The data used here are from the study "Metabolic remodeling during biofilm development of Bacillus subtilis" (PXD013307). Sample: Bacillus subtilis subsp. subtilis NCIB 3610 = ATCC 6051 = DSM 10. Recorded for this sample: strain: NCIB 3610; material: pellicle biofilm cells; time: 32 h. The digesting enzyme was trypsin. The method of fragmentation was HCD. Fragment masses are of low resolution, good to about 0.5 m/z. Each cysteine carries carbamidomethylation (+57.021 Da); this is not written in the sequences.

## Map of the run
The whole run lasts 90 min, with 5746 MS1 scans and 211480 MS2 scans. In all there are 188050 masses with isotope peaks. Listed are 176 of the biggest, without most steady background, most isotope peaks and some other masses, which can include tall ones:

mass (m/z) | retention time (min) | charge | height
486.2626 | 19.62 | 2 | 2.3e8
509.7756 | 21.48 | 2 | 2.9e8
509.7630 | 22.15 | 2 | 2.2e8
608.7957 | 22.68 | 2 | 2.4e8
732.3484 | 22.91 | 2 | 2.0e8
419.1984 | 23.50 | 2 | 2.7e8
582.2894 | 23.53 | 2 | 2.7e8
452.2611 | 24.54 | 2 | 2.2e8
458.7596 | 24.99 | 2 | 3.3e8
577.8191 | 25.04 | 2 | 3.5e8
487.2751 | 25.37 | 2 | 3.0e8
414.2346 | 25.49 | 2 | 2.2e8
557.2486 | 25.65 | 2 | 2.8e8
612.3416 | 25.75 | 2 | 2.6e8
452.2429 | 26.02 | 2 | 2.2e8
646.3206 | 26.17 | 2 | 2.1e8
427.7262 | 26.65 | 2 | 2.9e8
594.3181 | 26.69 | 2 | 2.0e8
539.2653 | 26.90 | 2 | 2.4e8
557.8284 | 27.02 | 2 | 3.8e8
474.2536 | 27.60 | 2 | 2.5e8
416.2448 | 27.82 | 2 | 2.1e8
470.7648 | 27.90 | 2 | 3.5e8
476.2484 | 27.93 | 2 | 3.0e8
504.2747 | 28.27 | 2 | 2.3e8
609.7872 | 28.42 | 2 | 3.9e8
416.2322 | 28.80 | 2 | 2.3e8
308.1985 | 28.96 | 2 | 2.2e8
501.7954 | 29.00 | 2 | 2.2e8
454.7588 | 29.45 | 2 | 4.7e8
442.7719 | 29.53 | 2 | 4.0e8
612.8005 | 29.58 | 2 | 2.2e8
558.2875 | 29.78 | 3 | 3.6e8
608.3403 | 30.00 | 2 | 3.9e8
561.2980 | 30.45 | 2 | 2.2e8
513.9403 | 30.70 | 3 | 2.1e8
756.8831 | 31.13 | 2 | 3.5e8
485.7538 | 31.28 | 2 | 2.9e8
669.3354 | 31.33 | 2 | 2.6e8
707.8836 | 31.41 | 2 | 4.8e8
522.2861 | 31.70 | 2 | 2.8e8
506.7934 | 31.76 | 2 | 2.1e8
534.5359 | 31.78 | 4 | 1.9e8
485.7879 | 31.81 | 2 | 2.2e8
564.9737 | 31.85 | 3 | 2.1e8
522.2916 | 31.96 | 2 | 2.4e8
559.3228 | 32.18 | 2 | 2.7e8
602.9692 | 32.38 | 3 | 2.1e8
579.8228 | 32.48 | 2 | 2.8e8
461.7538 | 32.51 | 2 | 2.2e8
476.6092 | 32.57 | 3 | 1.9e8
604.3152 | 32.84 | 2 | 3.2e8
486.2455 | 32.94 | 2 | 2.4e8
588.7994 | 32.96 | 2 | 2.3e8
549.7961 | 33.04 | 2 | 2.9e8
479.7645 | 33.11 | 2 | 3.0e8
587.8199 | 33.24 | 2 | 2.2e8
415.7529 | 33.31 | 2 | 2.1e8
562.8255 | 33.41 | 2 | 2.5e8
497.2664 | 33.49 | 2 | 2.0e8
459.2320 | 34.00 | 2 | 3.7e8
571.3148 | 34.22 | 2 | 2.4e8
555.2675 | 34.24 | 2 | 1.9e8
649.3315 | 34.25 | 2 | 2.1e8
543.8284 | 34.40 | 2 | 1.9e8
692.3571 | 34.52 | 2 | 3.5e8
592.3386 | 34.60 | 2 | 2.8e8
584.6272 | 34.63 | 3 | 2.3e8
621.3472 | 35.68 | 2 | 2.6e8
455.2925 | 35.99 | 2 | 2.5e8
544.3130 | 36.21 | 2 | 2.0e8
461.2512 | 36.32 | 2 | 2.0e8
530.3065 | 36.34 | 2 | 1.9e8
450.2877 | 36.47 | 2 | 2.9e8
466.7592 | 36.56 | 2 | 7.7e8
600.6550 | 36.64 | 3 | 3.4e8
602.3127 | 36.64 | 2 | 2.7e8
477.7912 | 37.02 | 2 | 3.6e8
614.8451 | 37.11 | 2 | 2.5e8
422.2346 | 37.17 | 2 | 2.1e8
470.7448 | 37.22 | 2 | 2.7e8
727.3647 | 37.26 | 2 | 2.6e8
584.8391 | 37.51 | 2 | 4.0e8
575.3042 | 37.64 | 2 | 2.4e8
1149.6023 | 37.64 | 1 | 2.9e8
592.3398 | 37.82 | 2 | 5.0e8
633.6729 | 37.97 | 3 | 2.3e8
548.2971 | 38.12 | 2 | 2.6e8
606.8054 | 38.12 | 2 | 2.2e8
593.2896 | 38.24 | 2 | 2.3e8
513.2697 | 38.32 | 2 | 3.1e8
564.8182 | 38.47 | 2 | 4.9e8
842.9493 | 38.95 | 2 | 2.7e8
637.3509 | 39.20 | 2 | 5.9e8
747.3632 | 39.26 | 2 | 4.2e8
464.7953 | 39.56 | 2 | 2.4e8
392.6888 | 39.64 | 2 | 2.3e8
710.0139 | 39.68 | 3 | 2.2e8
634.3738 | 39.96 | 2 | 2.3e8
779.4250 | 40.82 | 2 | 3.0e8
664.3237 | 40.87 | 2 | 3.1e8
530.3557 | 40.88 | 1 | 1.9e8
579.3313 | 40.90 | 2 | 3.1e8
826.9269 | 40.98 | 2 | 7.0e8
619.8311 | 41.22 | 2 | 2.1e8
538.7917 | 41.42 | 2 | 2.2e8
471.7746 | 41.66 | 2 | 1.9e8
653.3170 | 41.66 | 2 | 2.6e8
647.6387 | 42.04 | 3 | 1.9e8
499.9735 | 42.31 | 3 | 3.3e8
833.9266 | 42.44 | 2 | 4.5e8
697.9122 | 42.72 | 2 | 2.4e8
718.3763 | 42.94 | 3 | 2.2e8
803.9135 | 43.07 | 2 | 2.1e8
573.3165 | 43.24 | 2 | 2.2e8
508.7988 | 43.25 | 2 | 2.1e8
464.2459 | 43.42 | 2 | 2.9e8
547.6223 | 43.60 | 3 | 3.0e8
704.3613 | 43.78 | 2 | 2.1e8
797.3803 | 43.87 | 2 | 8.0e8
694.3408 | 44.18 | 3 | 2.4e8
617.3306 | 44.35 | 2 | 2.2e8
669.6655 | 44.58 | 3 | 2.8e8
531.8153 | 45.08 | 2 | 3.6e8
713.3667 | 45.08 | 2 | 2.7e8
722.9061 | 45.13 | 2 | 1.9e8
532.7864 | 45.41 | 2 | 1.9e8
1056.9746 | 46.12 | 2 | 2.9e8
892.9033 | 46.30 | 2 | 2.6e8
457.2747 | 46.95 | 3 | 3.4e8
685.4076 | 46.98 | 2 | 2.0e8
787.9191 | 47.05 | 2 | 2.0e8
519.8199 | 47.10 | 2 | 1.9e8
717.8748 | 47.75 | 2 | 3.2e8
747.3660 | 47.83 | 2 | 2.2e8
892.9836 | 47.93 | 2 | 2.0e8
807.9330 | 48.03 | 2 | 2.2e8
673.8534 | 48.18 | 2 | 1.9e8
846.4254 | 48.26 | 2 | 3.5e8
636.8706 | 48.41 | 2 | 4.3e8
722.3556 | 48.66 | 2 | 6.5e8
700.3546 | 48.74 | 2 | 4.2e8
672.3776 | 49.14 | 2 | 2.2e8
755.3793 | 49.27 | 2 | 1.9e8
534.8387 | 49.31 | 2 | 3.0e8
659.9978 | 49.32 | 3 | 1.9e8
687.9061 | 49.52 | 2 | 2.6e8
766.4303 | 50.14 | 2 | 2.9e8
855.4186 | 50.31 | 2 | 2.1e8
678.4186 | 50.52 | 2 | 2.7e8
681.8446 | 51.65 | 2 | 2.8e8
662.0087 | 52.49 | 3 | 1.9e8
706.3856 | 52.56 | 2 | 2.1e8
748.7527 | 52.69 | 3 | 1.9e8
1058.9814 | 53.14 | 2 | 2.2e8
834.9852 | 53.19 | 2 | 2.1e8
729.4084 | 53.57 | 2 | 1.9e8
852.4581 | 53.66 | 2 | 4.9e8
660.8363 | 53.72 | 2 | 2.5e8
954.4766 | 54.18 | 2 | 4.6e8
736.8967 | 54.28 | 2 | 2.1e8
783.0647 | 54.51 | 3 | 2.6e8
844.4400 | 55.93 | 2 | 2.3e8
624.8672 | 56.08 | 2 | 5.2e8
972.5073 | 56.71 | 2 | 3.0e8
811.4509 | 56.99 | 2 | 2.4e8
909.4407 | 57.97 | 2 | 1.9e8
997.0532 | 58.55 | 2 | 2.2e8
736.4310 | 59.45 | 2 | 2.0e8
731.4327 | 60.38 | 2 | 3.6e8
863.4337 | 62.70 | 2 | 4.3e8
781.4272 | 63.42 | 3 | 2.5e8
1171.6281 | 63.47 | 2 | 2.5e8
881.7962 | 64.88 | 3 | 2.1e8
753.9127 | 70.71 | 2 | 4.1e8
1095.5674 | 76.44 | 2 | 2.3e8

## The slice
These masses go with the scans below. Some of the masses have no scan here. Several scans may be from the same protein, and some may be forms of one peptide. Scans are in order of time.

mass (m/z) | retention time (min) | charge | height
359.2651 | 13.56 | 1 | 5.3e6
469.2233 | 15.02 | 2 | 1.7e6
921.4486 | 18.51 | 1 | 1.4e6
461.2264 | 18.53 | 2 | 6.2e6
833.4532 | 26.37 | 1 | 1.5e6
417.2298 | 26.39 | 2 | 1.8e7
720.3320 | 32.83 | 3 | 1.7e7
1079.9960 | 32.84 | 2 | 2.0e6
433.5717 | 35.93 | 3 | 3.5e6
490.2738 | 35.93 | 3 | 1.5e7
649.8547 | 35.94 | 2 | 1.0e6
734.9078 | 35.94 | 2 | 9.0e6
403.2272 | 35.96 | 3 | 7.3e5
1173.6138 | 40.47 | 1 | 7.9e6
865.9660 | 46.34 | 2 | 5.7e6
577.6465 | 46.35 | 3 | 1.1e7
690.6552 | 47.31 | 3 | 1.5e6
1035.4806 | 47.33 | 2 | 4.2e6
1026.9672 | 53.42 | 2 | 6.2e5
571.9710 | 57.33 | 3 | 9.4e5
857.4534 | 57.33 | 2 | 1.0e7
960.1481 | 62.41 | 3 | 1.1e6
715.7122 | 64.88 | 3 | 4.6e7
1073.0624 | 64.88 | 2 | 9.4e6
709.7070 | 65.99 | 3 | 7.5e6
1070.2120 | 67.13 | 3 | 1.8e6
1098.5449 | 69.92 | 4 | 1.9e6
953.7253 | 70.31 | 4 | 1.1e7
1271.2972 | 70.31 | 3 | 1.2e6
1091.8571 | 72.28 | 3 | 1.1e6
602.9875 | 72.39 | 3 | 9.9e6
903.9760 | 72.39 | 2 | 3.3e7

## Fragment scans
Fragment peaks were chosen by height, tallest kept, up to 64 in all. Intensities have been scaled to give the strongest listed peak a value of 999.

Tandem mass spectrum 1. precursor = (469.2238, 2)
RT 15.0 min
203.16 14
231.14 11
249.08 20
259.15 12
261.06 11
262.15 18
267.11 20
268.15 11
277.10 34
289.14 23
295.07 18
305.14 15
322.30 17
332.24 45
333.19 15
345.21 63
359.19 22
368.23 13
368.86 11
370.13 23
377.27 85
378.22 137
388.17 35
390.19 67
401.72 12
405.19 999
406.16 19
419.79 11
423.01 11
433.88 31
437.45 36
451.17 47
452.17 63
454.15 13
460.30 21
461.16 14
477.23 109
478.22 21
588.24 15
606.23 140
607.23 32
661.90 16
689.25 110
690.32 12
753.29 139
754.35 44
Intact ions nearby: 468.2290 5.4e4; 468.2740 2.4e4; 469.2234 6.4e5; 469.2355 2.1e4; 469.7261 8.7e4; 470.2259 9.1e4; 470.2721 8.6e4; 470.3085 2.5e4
Putative peptide: AIM[Oxidation]ESGASR, probability 0.99
Protein: Para-nitrobenzyl esterase (pnbA, P37967)
Interpreted peaks: 332.24 is b3 | 377.27 is y7++ | 390.19 is y4 | 433.88 is y8++ | 477.23 is y5 | 478.22 is y5 13C | 606.23 is y6 | 607.23 is y6 13C | 753.29 is y7 | 754.35 is y7 13C

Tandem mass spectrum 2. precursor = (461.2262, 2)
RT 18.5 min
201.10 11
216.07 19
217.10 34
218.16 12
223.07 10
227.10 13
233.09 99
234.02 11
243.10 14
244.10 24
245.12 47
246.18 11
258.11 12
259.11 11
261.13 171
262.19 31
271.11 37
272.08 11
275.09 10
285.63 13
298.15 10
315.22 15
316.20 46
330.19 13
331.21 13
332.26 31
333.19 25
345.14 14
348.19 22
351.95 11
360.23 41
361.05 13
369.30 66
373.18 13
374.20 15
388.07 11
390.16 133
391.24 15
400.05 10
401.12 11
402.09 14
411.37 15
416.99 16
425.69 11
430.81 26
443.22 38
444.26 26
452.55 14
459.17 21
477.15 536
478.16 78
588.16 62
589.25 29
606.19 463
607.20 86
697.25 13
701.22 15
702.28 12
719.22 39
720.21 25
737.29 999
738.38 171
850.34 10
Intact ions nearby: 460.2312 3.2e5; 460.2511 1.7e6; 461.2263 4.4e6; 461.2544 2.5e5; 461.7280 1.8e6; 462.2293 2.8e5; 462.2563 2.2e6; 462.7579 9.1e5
Compared with scan 1, the neutral mass is about 16.00 Da lighter. Shared peaks include that scan's y4, y5 and y6. Moved by the same mass, divided by the ion's charge: scan 1's b3 to 316.20, y7 to 737.29, y7++ to 369.30.
Putative peptide: AIMESGASR, probability 0.99
Protein: Para-nitrobenzyl esterase (pnbA, P37967)
Interpreted peaks: 244.10 is y2-H2O | 245.12 is y2-NH3 | 316.20 is b3 | 333.19 is y3 | 369.30 is y7++ | 390.16 is y4 | 391.24 is y4 13C | 459.17 is y5-H2O | 477.15 is y5 | 478.16 is y5 13C | 588.16 is y6-H2O | 606.19 is y6 | 607.20 is y6 13C | 737.29 is y7 | 738.38 is y7 13C

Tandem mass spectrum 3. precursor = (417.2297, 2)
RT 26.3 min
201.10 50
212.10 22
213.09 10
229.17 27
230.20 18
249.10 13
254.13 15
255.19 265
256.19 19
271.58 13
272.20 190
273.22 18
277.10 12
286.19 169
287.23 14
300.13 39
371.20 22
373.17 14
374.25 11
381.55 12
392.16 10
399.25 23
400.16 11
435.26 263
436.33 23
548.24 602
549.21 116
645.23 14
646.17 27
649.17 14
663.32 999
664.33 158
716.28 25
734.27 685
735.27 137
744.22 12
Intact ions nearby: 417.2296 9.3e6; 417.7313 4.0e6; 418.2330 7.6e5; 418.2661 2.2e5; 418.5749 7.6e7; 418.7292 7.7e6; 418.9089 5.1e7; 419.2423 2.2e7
Putative peptide: VADLYPR, probability 0.99
Protein: Para-nitrobenzyl esterase (pnbA, P37967)
Interpreted peaks: 255.19 is y2-NH3 | 272.20 is y2 | 286.19 is b3 | 371.20 is a4 | 399.25 is b4 | 435.26 is y3 | 436.33 is y3 13C | 548.24 is y4 | 549.21 is y4 13C | 663.32 is y5 | 664.33 is y5 13C | 716.28 is y6-H2O | 734.27 is y6 | 735.27 is y6 13C

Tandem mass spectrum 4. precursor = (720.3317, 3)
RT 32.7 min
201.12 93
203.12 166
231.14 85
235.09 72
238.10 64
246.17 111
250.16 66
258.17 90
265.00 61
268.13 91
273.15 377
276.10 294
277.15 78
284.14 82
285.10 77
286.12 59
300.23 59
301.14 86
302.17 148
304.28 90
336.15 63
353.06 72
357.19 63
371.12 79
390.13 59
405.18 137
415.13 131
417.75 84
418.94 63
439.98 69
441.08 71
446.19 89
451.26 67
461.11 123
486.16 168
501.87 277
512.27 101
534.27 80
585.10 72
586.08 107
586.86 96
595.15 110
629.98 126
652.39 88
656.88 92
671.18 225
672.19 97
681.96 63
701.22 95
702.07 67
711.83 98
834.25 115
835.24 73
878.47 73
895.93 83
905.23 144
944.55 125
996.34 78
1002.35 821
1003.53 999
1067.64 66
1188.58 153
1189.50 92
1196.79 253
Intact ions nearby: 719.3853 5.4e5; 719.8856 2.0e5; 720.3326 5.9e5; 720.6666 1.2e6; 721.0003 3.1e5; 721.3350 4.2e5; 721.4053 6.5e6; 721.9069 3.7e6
Putative peptide: TGNPSTEAVNWPAYHEETR, probability 0.99
Protein: Para-nitrobenzyl esterase (pnbA, P37967)
Interpreted peaks: 203.12 is y3++ | 258.17 is y2-H2O | 273.15 is b3 | 276.10 is y2 | 336.15 is y5++ | 353.06 is b4-NH3 | 405.18 is y3 | 417.75 is y6++ | 486.16 is b10++ | 501.87 is y8++ | 534.27 is y4 | 595.15 is y9++ | 671.18 is y5 | 672.19 is y5 13C | 701.22 is y11++ | 834.25 is y6 | 835.24 is y6 13C | 905.23 is y7 | 1002.35 is y8 | 1188.58 is y9 | 1189.50 is y9 13C

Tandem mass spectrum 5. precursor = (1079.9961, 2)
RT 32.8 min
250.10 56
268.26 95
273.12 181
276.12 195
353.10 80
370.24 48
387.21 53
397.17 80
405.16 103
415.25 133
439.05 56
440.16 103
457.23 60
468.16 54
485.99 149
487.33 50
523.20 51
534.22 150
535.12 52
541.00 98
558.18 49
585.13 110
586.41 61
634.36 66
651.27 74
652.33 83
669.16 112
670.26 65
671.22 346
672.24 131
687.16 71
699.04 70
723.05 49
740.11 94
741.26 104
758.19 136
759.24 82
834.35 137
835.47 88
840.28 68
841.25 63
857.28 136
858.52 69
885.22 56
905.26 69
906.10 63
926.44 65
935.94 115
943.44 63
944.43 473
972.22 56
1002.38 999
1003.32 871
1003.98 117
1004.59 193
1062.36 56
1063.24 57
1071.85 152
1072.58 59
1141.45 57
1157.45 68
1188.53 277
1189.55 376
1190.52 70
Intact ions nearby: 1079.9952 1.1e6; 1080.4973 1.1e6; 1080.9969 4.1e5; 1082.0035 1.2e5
Same neutral mass as scan 4, in a different charge state and at about the same time. Shared peaks include that scan's y2, y3, y4, y5, y6, y7, y8 and y9.
Putative peptide: TGNPSTEAVNWPAYHEETR, probability 0.99
Protein: Para-nitrobenzyl esterase (pnbA, P37967)
Interpreted peaks: 273.12 is b3 | 276.12 is y2 | 353.10 is b4-NH3 | 370.24 is b4 | 387.21 is y3-H2O | 405.16 is y3 | 439.05 is b5-H2O | 440.16 is b5-NH3 | 457.23 is b5 | 534.22 is y4 | 535.12 is y4 13C | 558.18 is b6 | 669.16 is b7-H2O | 671.22 is y5 | 672.24 is y5 13C | 687.16 is b7 | 741.26 is b8-NH3 | 758.19 is b8 | 759.24 is b8 13C | 834.35 is y6 | 835.47 is y6 13C | 840.28 is b9-NH3 | 857.28 is b9 | 905.26 is y7 | 943.44 is a10 | 944.43 is y16++ | 1002.38 is y8 | 1157.45 is b11 | 1188.53 is y9

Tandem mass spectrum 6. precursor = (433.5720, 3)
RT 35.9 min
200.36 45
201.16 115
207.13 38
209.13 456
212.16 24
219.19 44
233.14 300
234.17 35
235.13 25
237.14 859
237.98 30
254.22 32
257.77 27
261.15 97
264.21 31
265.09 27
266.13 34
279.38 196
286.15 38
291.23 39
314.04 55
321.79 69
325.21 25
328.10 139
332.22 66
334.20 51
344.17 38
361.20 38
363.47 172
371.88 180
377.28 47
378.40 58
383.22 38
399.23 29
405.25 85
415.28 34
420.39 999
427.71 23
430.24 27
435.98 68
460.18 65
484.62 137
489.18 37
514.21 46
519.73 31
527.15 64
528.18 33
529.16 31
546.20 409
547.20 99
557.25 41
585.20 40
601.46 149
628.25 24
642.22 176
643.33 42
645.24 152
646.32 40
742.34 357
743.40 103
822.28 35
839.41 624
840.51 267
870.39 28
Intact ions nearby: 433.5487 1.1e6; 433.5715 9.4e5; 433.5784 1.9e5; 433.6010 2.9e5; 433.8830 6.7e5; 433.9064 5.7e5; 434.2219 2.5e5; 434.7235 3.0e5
Putative peptide: PYAKPPVGQWR, probability 0.99
Protein: Para-nitrobenzyl esterase (pnbA, P37967)
Interpreted peaks: 233.14 is a2 | 261.15 is b2 | 279.38 is b5++ | 328.10 is b6++ | 332.22 is b3 | 361.20 is y2 | 371.88 is y6++ | 377.28 is b7++ | 420.39 is y7++ | 460.18 is b4 | 484.62 is y8++ | 489.18 is y3 | 519.73 is y9++ | 546.20 is y4 | 547.20 is y4 13C | 557.25 is b5 | 601.46 is y10++ | 645.24 is y5 | 646.32 is y5 13C | 742.34 is y6 | 743.40 is y6 13C | 839.41 is y7 | 840.51 is y7 13C

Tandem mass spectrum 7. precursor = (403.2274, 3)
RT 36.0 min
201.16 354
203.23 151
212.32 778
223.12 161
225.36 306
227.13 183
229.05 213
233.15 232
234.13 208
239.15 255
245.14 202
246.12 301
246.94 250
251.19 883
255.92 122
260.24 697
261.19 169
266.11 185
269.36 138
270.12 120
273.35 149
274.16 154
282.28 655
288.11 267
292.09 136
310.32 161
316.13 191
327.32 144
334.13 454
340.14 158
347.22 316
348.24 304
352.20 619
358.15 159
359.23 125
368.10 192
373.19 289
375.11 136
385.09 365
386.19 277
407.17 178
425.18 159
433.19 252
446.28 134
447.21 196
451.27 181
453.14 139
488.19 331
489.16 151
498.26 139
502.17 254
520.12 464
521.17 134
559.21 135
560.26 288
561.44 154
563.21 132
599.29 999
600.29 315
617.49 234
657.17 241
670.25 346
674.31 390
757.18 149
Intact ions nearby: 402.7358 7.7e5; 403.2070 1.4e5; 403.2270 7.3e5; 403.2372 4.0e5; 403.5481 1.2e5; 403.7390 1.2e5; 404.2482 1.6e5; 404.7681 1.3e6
Putative peptide: LHTVS[Dehydrated]AEDLLK, probability 0.50 or LHTVSAE[Dehydrated]DLLK, probability 0.20 or LHT[Dehydrated]VSAEDLLK, probability 0.15
Too few site-determining ions to place the modification firmly.
Protein: Para-nitrobenzyl esterase (pnbA, P37967)
Interpreted peaks, taking the likeliest candidate: 223.12 is a2 | 233.15 is b2-H2O | 251.19 is b2 | 260.24 is y2 | 352.20 is b3 | 373.19 is y3 | 433.19 is b4-H2O | 451.27 is b4 | 488.19 is y4 | 520.12 is b5 | 521.17 is b5 13C

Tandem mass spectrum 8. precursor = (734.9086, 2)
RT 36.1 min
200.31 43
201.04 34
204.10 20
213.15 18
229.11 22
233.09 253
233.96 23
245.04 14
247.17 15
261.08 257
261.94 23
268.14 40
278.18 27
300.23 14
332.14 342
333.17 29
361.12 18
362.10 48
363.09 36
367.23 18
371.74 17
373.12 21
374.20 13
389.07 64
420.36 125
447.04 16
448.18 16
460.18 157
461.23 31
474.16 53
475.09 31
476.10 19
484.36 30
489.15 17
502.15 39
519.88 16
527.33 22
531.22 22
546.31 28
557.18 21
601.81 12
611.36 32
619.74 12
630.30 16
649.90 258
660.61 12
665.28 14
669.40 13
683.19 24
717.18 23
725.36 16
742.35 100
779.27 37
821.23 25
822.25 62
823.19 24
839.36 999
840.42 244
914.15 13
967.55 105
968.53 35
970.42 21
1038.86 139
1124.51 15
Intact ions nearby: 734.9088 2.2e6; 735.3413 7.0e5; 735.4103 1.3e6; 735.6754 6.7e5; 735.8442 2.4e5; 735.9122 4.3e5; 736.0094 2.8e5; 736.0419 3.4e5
Against scan 6, the neutral mass is about 170.11 Da heavier. The two peak together, so the shorter may have broken off the longer in the ion source. Recurring here: that scan's y2, y4, y6, y7 and y7++. Shifted by that mass: scan 6's b3 to 502.15 (b5 here), b4 to 630.30 (b6 here).
Putative peptide: GIPYAKPPVGQWR, probability 0.99
Protein: Para-nitrobenzyl esterase (pnbA, P37967)
Interpreted peaks: 268.14 is b3 | 361.12 is y2 | 420.36 is y7++ | 474.16 is a5 | 502.15 is b5 | 546.31 is y4 | 630.30 is b6 | 649.90 is y11++ | 742.35 is y6 | 839.36 is y7 | 840.42 is y7 13C | 967.55 is y8 | 968.53 is y8 13C

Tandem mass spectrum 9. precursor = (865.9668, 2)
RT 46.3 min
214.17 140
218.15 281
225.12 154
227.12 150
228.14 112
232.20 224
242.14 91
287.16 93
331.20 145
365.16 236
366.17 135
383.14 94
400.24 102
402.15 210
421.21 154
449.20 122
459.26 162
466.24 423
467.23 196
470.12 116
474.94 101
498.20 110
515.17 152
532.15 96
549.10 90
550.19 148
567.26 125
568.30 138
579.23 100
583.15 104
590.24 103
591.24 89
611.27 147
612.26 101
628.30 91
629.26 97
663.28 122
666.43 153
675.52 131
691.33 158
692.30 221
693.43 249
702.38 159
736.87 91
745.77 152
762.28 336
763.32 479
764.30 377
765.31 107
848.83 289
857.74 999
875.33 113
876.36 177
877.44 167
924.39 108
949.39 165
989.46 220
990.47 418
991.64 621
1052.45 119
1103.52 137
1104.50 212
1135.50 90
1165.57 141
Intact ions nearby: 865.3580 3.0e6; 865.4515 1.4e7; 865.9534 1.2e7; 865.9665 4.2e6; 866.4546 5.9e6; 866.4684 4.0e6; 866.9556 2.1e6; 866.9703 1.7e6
Putative peptide: QLSHTIQSAWITFAK, probability 0.99
Protein: Para-nitrobenzyl esterase (pnbA, P37967)
Interpreted peaks: 214.17 is a2 | 218.15 is y2 | 225.12 is b2-NH3 | 242.14 is b2 | 365.16 is y3 | 449.20 is b4-NH3 or y4-NH3 | 466.24 is y4 or b4 | 550.19 is b5-NH3 | 567.26 is b5 | 579.23 is y5 | 663.28 is b6-NH3 | 949.39 is b9-NH3 | 1135.50 is b10-NH3

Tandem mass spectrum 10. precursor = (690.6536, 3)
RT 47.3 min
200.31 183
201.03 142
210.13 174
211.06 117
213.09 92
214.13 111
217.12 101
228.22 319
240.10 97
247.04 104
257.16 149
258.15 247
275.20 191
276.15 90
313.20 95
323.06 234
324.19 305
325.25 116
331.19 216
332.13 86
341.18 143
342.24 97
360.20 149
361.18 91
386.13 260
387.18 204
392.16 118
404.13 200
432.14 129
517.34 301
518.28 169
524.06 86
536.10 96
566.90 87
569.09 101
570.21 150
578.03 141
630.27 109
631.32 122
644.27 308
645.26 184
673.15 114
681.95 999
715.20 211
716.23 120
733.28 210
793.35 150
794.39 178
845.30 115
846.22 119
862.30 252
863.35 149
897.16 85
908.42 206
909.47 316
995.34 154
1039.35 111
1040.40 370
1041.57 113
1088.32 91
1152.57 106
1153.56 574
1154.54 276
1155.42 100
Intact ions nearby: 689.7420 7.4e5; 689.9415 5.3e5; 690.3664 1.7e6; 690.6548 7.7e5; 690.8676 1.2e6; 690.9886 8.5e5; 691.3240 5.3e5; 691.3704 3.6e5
Putative peptide: QSEDCLYVNVFAPDTPSK, probability 0.90
Protein: Para-nitrobenzyl esterase (pnbA, P37967)
Interpreted peaks: 217.12 is y2-NH3 or y4++ | 331.19 is y3 | 432.14 is y4 or a4 | 644.27 is y6 | 715.20 is b6-H2O or y7 | 733.28 is b6 | 862.30 is y8 | 995.34 is b8

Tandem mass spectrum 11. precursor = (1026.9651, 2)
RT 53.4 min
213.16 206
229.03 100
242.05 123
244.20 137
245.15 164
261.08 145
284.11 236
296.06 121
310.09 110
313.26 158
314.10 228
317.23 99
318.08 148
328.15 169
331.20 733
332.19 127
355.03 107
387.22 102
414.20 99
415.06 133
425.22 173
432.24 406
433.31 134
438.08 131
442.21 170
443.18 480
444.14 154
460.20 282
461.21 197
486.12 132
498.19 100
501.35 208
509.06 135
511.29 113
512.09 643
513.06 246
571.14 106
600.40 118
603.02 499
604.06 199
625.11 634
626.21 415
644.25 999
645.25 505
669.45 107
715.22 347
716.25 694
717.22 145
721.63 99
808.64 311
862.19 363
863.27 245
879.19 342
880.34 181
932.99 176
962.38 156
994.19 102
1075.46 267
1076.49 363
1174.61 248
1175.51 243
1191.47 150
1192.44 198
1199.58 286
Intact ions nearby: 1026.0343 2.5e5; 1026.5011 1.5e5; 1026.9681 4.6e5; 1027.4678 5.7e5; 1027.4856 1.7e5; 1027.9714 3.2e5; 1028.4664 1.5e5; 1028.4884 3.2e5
Compared with scan 10, this peptide measures about 17.02 Da lighter. The peaks in common include scan 10's y3 and y6. Shifted by that mass: scan 10's b6 to 716.25.
Putative peptide: [Gln->pyro-Glu]-QSEDCLYVNVFAPDTPSK, probability 0.99
Protein: Para-nitrobenzyl esterase (pnbA, P37967)
Interpreted peaks: 310.09 is b3-H2O | 314.10 is y3-NH3 | 328.15 is b3 | 331.20 is y3 | 414.20 is y4-H2O | 415.06 is a4 or y4-NH3 | 432.24 is y4 | 433.31 is y4 13C | 443.18 is b4 | 444.14 is b4 13C | 603.02 is b5 | 604.06 is b5 13C | 644.25 is y6 | 645.25 is y6 13C | 669.45 is y12++ | 715.22 is y7 | 716.25 is b6 | 717.22 is b6 13C | 862.19 is y8 or b7-NH3 | 879.19 is b7 | 880.34 is b7 13C | 1075.46 is y10 | 1174.61 is y11 | 1191.47 is b10

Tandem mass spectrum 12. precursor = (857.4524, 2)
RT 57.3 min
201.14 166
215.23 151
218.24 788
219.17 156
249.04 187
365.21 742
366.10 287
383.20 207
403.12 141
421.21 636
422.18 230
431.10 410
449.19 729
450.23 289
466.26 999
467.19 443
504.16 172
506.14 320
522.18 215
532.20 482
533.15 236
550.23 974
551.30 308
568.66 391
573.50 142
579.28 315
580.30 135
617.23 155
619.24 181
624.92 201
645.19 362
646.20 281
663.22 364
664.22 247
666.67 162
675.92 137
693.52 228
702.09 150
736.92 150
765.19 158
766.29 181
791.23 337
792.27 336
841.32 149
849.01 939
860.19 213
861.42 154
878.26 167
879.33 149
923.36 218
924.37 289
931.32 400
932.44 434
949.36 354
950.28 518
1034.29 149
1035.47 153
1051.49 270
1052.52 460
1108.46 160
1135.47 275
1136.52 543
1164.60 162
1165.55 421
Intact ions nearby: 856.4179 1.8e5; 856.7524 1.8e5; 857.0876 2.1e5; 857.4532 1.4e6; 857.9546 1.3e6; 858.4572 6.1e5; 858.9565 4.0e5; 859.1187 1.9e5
Compared with scan 9, this peptide measures about 17.03 Da lighter. Recurring here: that scan's y2, y3 and y5. Shifted by that mass: that scan's b5 to 550.23.
Putative peptide: [Gln->pyro-Glu]-QLSHTIQSAWITFAK, probability 0.99
Protein: Para-nitrobenzyl esterase (pnbA, P37967)
Interpreted peaks: 201.14 is y2-NH3 | 218.24 is y2 | 365.21 is y3 | 421.21 is a4 | 431.10 is b4-H2O | 449.19 is b4 | 450.23 is b4 13C | 466.26 is y4 | 522.18 is a5 | 532.20 is b5-H2O | 550.23 is b5 | 551.30 is b5 13C | 579.28 is y5 | 580.30 is y5 13C | 663.22 is b6 | 702.09 is y12++ | 791.23 is b7 | 923.36 is y8 | 932.44 is b9-NH3 | 949.36 is b9 | 1051.49 is y9 | 1135.47 is b10 | 1164.60 is y10

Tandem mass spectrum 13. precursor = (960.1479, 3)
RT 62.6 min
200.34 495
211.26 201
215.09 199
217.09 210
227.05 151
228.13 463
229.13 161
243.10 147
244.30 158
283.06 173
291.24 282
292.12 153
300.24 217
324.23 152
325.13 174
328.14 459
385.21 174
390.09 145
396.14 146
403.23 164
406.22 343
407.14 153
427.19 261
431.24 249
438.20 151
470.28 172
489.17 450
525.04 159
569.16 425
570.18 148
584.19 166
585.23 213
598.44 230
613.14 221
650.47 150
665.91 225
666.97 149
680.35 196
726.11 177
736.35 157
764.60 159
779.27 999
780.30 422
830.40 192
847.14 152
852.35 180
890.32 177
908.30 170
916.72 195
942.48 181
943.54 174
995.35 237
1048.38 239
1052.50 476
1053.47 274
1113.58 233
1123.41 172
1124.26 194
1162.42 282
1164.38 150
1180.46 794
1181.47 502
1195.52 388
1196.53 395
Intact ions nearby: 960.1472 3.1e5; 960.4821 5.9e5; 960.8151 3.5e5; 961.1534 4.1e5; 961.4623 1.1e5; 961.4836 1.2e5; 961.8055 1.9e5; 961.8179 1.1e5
Putative peptide: NLPVMVWIHGGAFYLGAGSEPLYDGSK, probability 0.90
Protein: Para-nitrobenzyl esterase (pnbA, P37967)
Interpreted peaks: 200.34 is a2 | 217.09 is y2-NH3 | 228.13 is b2 | 291.24 is y3 | 325.13 is b3 | 406.22 is y4 | 569.16 is y5 | 570.18 is y5 13C | 779.27 is y7 | 780.30 is y7 13C | 852.35 is y24+++ | 890.32 is y8-H2O | 908.30 is y8 | 942.48 is b18++ | 995.35 is y9 | 1052.50 is y10 | 1053.47 is y10 13C | 1123.41 is y11 | 1162.42 is y22++ or y12-H2O | 1180.46 is y12 | 1181.47 is y12 13C

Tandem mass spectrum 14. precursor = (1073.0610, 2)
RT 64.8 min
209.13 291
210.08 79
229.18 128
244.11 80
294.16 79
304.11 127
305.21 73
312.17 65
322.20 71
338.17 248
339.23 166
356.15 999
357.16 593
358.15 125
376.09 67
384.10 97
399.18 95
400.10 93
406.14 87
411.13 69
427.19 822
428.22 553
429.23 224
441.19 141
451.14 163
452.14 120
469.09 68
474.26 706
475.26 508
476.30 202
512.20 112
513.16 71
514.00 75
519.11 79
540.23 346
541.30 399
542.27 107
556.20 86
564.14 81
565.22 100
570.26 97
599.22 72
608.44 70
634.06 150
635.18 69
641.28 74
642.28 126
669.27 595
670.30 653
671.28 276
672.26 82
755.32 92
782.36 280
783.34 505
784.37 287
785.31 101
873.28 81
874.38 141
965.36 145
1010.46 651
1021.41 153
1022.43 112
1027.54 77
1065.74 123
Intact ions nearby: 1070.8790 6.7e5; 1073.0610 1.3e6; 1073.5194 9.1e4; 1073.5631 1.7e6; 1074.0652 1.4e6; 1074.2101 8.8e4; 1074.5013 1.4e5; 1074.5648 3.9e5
Putative peptide: AFHALELPFVFGNLDGLER, probability 0.99
Protein: Para-nitrobenzyl esterase (pnbA, P37967)
Interpreted peaks: 304.11 is y2 | 338.17 is b3-H2O | 356.15 is b3 | 399.18 is a4 or y3-H2O | 427.19 is b4 | 474.26 is y4 | 512.20 is a5 | 540.23 is b5 | 634.06 is y11++ | 641.28 is a6 | 669.27 is b6 | 782.36 is b7 | 873.28 is y8

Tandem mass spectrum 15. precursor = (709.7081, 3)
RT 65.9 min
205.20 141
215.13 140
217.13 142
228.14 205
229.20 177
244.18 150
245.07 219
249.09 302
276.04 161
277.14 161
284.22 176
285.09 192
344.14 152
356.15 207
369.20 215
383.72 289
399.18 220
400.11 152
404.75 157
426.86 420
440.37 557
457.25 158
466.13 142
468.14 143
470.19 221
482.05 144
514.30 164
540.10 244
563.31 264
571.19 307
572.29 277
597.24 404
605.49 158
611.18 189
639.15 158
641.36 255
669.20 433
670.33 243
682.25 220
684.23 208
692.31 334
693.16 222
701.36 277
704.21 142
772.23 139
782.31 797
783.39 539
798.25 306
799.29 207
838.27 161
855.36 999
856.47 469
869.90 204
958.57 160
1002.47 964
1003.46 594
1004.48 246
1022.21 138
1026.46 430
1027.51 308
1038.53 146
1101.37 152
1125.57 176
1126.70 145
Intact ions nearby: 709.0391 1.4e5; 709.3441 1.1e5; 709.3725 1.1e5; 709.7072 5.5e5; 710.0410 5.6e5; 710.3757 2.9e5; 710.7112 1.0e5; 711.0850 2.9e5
Putative peptide: AFHALELPFVFGNLD[Dehydrated]GLER, probability 0.45 or AFHALELPFVFGNLDGLE[Dehydrated]R, probability 0.45
Too few site-determining ions to place the modification firmly.
Protein: Para-nitrobenzyl esterase (pnbA, P37967)
Interpreted peaks, taking the likeliest candidate: 356.15 is b3 | 440.37 is b8++ | 540.10 is b5 | 563.31 is b10++ | 571.19 is y5 | 669.20 is b6 | 670.33 is b6 13C | 684.23 is y6 | 782.31 is b7 | 798.25 is y7 | 838.27 is y8-NH3 | 855.36 is y8 | 856.47 is y8 13C | 1002.47 is y9 | 1003.46 is y9 13C | 1026.46 is b9 | 1027.51 is b9 13C | 1101.37 is y10 | 1125.57 is b10 | 1126.70 is b10 13C

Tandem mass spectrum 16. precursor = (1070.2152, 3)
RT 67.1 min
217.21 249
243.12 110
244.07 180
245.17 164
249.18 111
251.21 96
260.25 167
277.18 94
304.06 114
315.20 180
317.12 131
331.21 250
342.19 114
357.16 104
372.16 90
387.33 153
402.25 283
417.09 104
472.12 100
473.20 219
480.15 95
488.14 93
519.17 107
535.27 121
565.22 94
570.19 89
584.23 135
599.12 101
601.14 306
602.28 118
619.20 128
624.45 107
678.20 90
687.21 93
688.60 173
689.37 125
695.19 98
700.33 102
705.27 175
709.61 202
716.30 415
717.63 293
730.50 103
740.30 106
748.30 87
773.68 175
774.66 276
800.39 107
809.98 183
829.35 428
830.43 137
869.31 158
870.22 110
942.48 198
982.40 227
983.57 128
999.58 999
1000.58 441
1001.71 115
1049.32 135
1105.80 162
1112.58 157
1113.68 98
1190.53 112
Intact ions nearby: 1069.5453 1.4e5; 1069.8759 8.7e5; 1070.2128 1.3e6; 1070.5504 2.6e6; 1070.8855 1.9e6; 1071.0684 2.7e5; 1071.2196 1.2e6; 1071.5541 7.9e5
Putative peptide: LGPFGFLHLSSFNEAYSDNLGLLDQAAALK, probability 0.99
Protein: Para-nitrobenzyl esterase (pnbA, P37967)
Interpreted peaks: 243.12 is y2-NH3 | 260.25 is y2 | 331.21 is y3 | 402.25 is y4 | 472.12 is b5 | 473.20 is y5 | 535.27 is b10++ | 584.23 is y6-NH3 | 601.14 is y6 | 602.28 is y6 13C | 619.20 is b6 | 716.30 is y7 | 829.35 is y8 | 830.43 is y8 13C | 869.31 is b8 | 870.22 is b8 13C | 942.48 is y9 | 982.40 is b9 | 983.57 is b9 13C | 999.58 is y10 | 1000.58 is y10 13C | 1112.58 is y11 | 1113.68 is y11 13C | 1190.53 is b22++

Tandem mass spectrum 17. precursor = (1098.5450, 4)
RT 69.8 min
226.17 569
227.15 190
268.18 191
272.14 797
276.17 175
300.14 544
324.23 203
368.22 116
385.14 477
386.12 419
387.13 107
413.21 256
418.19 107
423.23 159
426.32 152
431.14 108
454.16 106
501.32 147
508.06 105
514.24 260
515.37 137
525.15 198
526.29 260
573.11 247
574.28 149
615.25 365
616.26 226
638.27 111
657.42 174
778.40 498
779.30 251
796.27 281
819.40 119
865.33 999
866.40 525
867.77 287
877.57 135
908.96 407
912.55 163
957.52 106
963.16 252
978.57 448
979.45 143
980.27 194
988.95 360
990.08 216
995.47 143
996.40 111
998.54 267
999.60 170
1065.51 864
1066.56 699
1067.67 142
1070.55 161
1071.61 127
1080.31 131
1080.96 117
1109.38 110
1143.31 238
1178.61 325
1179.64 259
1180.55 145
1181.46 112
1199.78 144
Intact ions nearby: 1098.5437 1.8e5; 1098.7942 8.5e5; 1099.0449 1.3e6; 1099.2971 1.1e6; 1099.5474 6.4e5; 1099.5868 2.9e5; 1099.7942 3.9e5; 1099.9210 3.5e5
Putative peptide: FKAPEPPEVWEDVLDATAYGSICPQPSDLLSLSYTELPR, probability 0.99
Protein: Para-nitrobenzyl esterase (pnbA, P37967)
Interpreted peaks: 272.14 is y2 | 276.17 is b2 | 368.22 is y3-NH3 | 385.14 is y3 | 514.24 is y4 | 573.11 is b5 | 615.25 is y5 | 778.40 is y6 | 779.30 is y6 13C | 819.40 is b14++ | 865.33 is y7 | 866.40 is y7 13C | 908.96 is y16++ | 912.55 is b16++ | 963.16 is b17++ | 978.57 is y8 | 979.45 is y8 13C | 988.95 is y17++ | 995.47 is b9 | 996.40 is b9 13C | 998.54 is b18++ | 1065.51 is y9 | 1066.56 is y9 13C | 1178.61 is y10 | 1179.64 is y10 13C

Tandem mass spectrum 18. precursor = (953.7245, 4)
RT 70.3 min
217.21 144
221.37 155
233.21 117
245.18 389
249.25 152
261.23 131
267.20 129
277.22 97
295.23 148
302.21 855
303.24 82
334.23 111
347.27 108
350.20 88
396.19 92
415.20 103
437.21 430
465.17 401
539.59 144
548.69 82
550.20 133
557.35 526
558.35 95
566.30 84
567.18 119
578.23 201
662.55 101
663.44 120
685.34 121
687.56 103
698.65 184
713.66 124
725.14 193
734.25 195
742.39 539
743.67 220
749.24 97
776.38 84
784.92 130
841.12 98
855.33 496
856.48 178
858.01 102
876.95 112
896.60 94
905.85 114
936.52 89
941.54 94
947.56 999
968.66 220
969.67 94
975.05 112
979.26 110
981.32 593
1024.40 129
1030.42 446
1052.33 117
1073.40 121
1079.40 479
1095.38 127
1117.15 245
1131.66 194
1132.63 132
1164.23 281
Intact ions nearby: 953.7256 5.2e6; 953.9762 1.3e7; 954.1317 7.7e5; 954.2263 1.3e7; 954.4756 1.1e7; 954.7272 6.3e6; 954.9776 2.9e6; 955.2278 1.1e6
Putative peptide: DEGYLFFTPDSDVHSQETLDAALEYLLGKPLAEK, probability 0.99
Protein: Para-nitrobenzyl esterase (pnbA, P37967)
Interpreted peaks: 245.18 is b2 | 302.21 is b3 | 347.27 is y3 | 465.17 is b4 | 550.20 is a5 | 557.35 is y5 | 558.35 is y5 13C | 566.30 is y10++ | 578.23 is b5 | 685.34 is y6 | 687.56 is y12++ | 742.39 is y7 | 776.38 is y21+++ | 947.56 is y26+++ | 968.66 is y9 | 969.67 is y9 13C | 1095.38 is y20++ | 1131.66 is y10 | 1132.63 is y10 13C

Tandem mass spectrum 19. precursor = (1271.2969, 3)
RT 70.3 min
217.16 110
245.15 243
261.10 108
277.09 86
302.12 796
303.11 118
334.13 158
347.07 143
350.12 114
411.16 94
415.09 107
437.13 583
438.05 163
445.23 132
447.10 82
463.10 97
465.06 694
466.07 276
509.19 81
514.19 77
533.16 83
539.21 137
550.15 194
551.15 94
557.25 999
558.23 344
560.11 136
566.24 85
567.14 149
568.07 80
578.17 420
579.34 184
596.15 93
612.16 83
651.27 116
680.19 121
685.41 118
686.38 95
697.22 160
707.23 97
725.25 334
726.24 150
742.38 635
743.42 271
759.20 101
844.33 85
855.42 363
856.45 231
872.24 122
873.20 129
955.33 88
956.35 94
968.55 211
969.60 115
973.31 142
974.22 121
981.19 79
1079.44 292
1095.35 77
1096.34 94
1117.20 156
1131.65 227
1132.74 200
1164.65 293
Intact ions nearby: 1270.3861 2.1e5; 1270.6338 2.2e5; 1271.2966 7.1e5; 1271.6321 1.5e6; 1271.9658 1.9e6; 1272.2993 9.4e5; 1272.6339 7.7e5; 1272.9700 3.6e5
The same neutral mass as scan 18, at another charge and at about the same time. Shared peaks include that scan's y3, y5, y6, y7, y9, y10, y10++ and y20++.
Putative peptide: DEGYLFFTPDSDVHSQETLDAALEYLLGKPLAEK, probability 0.90
Protein: Para-nitrobenzyl esterase (pnbA, P37967)
Interpreted peaks: 245.15 is b2 | 302.12 is b3 | 347.07 is y3 | 437.13 is a4 or b7++ | 447.10 is b4-H2O | 465.06 is b4 | 466.07 is b4 13C | 550.15 is a5 | 557.25 is y5 | 558.23 is y5 13C | 566.24 is y10++ | 578.17 is b5 | 579.34 is b5 13C | 685.41 is y6 | 697.22 is a6 | 707.23 is b6-H2O | 725.25 is b6 | 726.24 is b6 13C | 742.38 is y7 | 743.42 is y7 13C | 844.33 is a7 | 855.42 is y8 | 856.45 is y8 13C | 872.24 is b7 | 955.33 is b8-H2O | 968.55 is y9 | 969.60 is y9 13C | 973.31 is b8 | 981.19 is y27+++ | 1095.35 is y20++ | 1131.65 is y10 | 1132.74 is y10 13C

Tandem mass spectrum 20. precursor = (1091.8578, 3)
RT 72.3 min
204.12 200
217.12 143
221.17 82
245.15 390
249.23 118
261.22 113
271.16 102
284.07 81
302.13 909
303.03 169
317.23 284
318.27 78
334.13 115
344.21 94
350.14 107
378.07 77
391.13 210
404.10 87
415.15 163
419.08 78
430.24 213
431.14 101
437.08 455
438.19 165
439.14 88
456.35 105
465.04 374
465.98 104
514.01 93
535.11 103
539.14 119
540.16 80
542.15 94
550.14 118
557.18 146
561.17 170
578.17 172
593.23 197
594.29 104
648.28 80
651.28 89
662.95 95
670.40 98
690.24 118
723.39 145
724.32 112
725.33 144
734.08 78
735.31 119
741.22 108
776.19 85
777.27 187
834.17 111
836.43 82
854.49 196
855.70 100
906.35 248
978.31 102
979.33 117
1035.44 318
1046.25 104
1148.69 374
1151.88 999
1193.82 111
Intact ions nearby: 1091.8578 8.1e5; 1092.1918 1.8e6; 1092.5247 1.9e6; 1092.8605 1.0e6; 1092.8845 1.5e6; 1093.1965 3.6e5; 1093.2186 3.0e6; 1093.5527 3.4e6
Relative to scan 19, this peptide measures about 538.32 Da lighter. The peaks in common include scan 19's b2, b3, b4, b5 and b6. Shifted by that mass: scan 19's y7 to 204.12 (y2 here), y8 to 317.23 (y3 here), y9 to 430.24 (y4 here), y10 to 593.23 (y5 here).
Putative peptide: DEGYLFFTPDSDVHSQETLDAALEYLLGK, probability 0.90
Protein: Para-nitrobenzyl esterase (pnbA, P37967)
Interpreted peaks: 204.12 is y2 | 217.12 is a2 | 245.15 is b2 | 284.07 is b3-H2O | 302.13 is b3 | 317.23 is y3 | 430.24 is y4 | 437.08 is a4 or b7++ | 465.04 is b4 | 465.98 is b4 13C | 578.17 is b5 | 593.23 is y5 | 725.33 is b6 | 906.35 is y8 | 1148.69 is b20++

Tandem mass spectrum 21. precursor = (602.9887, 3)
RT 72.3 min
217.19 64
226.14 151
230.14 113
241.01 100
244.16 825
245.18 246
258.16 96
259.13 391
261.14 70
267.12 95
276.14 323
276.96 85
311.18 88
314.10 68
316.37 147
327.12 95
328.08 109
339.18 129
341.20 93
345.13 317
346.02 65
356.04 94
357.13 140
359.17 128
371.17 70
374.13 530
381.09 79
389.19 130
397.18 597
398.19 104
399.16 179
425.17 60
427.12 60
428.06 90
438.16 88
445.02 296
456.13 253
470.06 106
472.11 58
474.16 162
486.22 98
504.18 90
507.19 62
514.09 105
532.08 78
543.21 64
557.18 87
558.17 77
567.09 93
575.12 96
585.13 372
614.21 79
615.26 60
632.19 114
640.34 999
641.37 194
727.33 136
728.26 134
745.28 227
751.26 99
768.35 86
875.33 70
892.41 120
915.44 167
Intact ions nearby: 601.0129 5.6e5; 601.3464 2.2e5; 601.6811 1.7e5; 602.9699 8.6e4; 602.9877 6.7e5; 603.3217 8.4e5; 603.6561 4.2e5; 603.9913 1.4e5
Putative peptide: ENIFQLFFQPALDPK, probability 0.99
Protein: Para-nitrobenzyl esterase (pnbA, P37967)
Interpreted peaks: 226.14 is y2-H2O or b2-H2O | 244.16 is y2 | 339.18 is b3-H2O | 341.20 is y3-H2O | 357.13 is b3 | 359.17 is y3 | 472.11 is y4 | 486.22 is b4-H2O | 504.18 is b4 | 543.21 is y5 | 614.21 is b5-H2O | 632.19 is b5 | 640.34 is y6 | 641.37 is y6 13C | 727.33 is b6-H2O | 745.28 is b6 | 768.35 is y7 | 875.33 is b7-NH3 | 892.41 is b7 | 915.44 is y8

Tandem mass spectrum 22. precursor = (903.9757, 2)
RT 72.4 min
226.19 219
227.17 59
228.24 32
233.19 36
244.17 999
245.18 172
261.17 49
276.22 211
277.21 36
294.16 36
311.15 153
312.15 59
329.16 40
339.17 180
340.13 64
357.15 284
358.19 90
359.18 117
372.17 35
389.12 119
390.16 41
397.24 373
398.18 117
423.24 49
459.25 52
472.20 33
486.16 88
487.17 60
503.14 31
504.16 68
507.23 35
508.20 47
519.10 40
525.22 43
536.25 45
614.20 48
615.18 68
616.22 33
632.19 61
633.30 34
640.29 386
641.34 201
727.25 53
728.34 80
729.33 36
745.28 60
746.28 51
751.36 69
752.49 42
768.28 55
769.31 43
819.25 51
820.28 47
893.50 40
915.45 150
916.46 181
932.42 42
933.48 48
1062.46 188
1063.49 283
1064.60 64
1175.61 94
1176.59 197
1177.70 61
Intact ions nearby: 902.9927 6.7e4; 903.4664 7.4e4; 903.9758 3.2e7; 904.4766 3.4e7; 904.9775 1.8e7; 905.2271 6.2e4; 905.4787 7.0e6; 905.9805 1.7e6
The same neutral mass as scan 21, in a different charge state and at about the same time. Recurring here: scan 21's b4, b5, b6, y2, y3, y4, y6 and y8.
Putative peptide: ENIFQLFFQPALDPK, probability 0.99
Protein: Para-nitrobenzyl esterase (pnbA, P37967)
Interpreted peaks: 226.19 is y2-H2O or b2-H2O | 244.17 is y2 | 329.16 is a3 | 339.17 is b3-H2O | 357.15 is b3 | 358.19 is b3 13C | 359.18 is y3 | 472.20 is y4 | 486.16 is b4-H2O | 504.16 is b4 | 525.22 is y5-H2O | 614.20 is b5-H2O | 615.18 is b5-NH3 | 616.22 is b5-NH3 13C | 632.19 is b5 | 640.29 is y6 | 641.34 is y6 13C | 727.25 is b6-H2O | 728.34 is b6-NH3 | 729.33 is b6-NH3 13C | 745.28 is b6 | 751.36 is y7-NH3 | 752.49 is y7-NH3 13C | 915.45 is y8 | 1062.46 is y9 | 1175.61 is y10

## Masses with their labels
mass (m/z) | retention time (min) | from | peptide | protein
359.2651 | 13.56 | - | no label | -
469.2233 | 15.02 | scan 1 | AIM[Oxidation]ESGASR | pnbA
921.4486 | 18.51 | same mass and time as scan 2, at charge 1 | AIMESGASR | pnbA
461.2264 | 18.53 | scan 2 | AIMESGASR | pnbA
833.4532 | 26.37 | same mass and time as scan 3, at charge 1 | VADLYPR | pnbA
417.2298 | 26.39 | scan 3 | VADLYPR | pnbA
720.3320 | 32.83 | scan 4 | TGNPSTEAVNWPAYHEETR | pnbA
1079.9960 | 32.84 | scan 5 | TGNPSTEAVNWPAYHEETR | pnbA
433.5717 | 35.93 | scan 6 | PYAKPPVGQWR | pnbA
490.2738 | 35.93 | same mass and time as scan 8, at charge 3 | GIPYAKPPVGQWR | pnbA
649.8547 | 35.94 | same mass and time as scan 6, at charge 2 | PYAKPPVGQWR | pnbA
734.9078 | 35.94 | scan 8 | GIPYAKPPVGQWR | pnbA
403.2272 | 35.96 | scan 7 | LHTVS[Dehydrated]AEDLLK (site uncertain) | pnbA
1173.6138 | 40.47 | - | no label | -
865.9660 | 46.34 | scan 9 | QLSHTIQSAWITFAK | pnbA
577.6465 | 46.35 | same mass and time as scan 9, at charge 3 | QLSHTIQSAWITFAK | pnbA
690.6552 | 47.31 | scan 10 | QSEDCLYVNVFAPDTPSK | pnbA
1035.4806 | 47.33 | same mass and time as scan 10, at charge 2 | QSEDCLYVNVFAPDTPSK | pnbA
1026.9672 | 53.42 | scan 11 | [Gln->pyro-Glu]-QSEDCLYVNVFAPDTPSK | pnbA
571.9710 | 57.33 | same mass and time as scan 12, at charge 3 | [Gln->pyro-Glu]-QLSHTIQSAWITFAK | pnbA
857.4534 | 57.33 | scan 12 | [Gln->pyro-Glu]-QLSHTIQSAWITFAK | pnbA
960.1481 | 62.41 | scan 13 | NLPVMVWIHGGAFYLGAGSEPLYDGSK | pnbA
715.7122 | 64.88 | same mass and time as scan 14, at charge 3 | AFHALELPFVFGNLDGLER | pnbA
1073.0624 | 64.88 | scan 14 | AFHALELPFVFGNLDGLER | pnbA
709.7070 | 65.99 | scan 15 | AFHALELPFVFGNLD[Dehydrated]GLER (site uncertain) | pnbA
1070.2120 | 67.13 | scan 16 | LGPFGFLHLSSFNEAYSDNLGLLDQAAALK | pnbA
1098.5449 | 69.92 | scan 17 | FKAPEPPEVWEDVLDATAYGSICPQPSDLLSLSYTELPR | pnbA
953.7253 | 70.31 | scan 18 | DEGYLFFTPDSDVHSQETLDAALEYLLGKPLAEK | pnbA
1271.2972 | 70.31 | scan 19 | DEGYLFFTPDSDVHSQETLDAALEYLLGKPLAEK | pnbA
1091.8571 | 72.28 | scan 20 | DEGYLFFTPDSDVHSQETLDAALEYLLGK | pnbA
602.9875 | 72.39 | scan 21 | ENIFQLFFQPALDPK | pnbA
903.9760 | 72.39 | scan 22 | ENIFQLFFQPALDPK | pnbA

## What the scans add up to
- Scans 1, 2, 3, 4, 5, 6, 7, 8, 9, 10, 11, 12, 13, 14, 15, 16, 17, 18, 19, 20, 21 and 22: 15 peptides of Para-nitrobenzyl esterase (pnbA, P37967). These scans cover residues 26-122, 138-167, 211-219, 247-257, 268-282, 309-349, 397-415 and 427-460 of its 489 residues.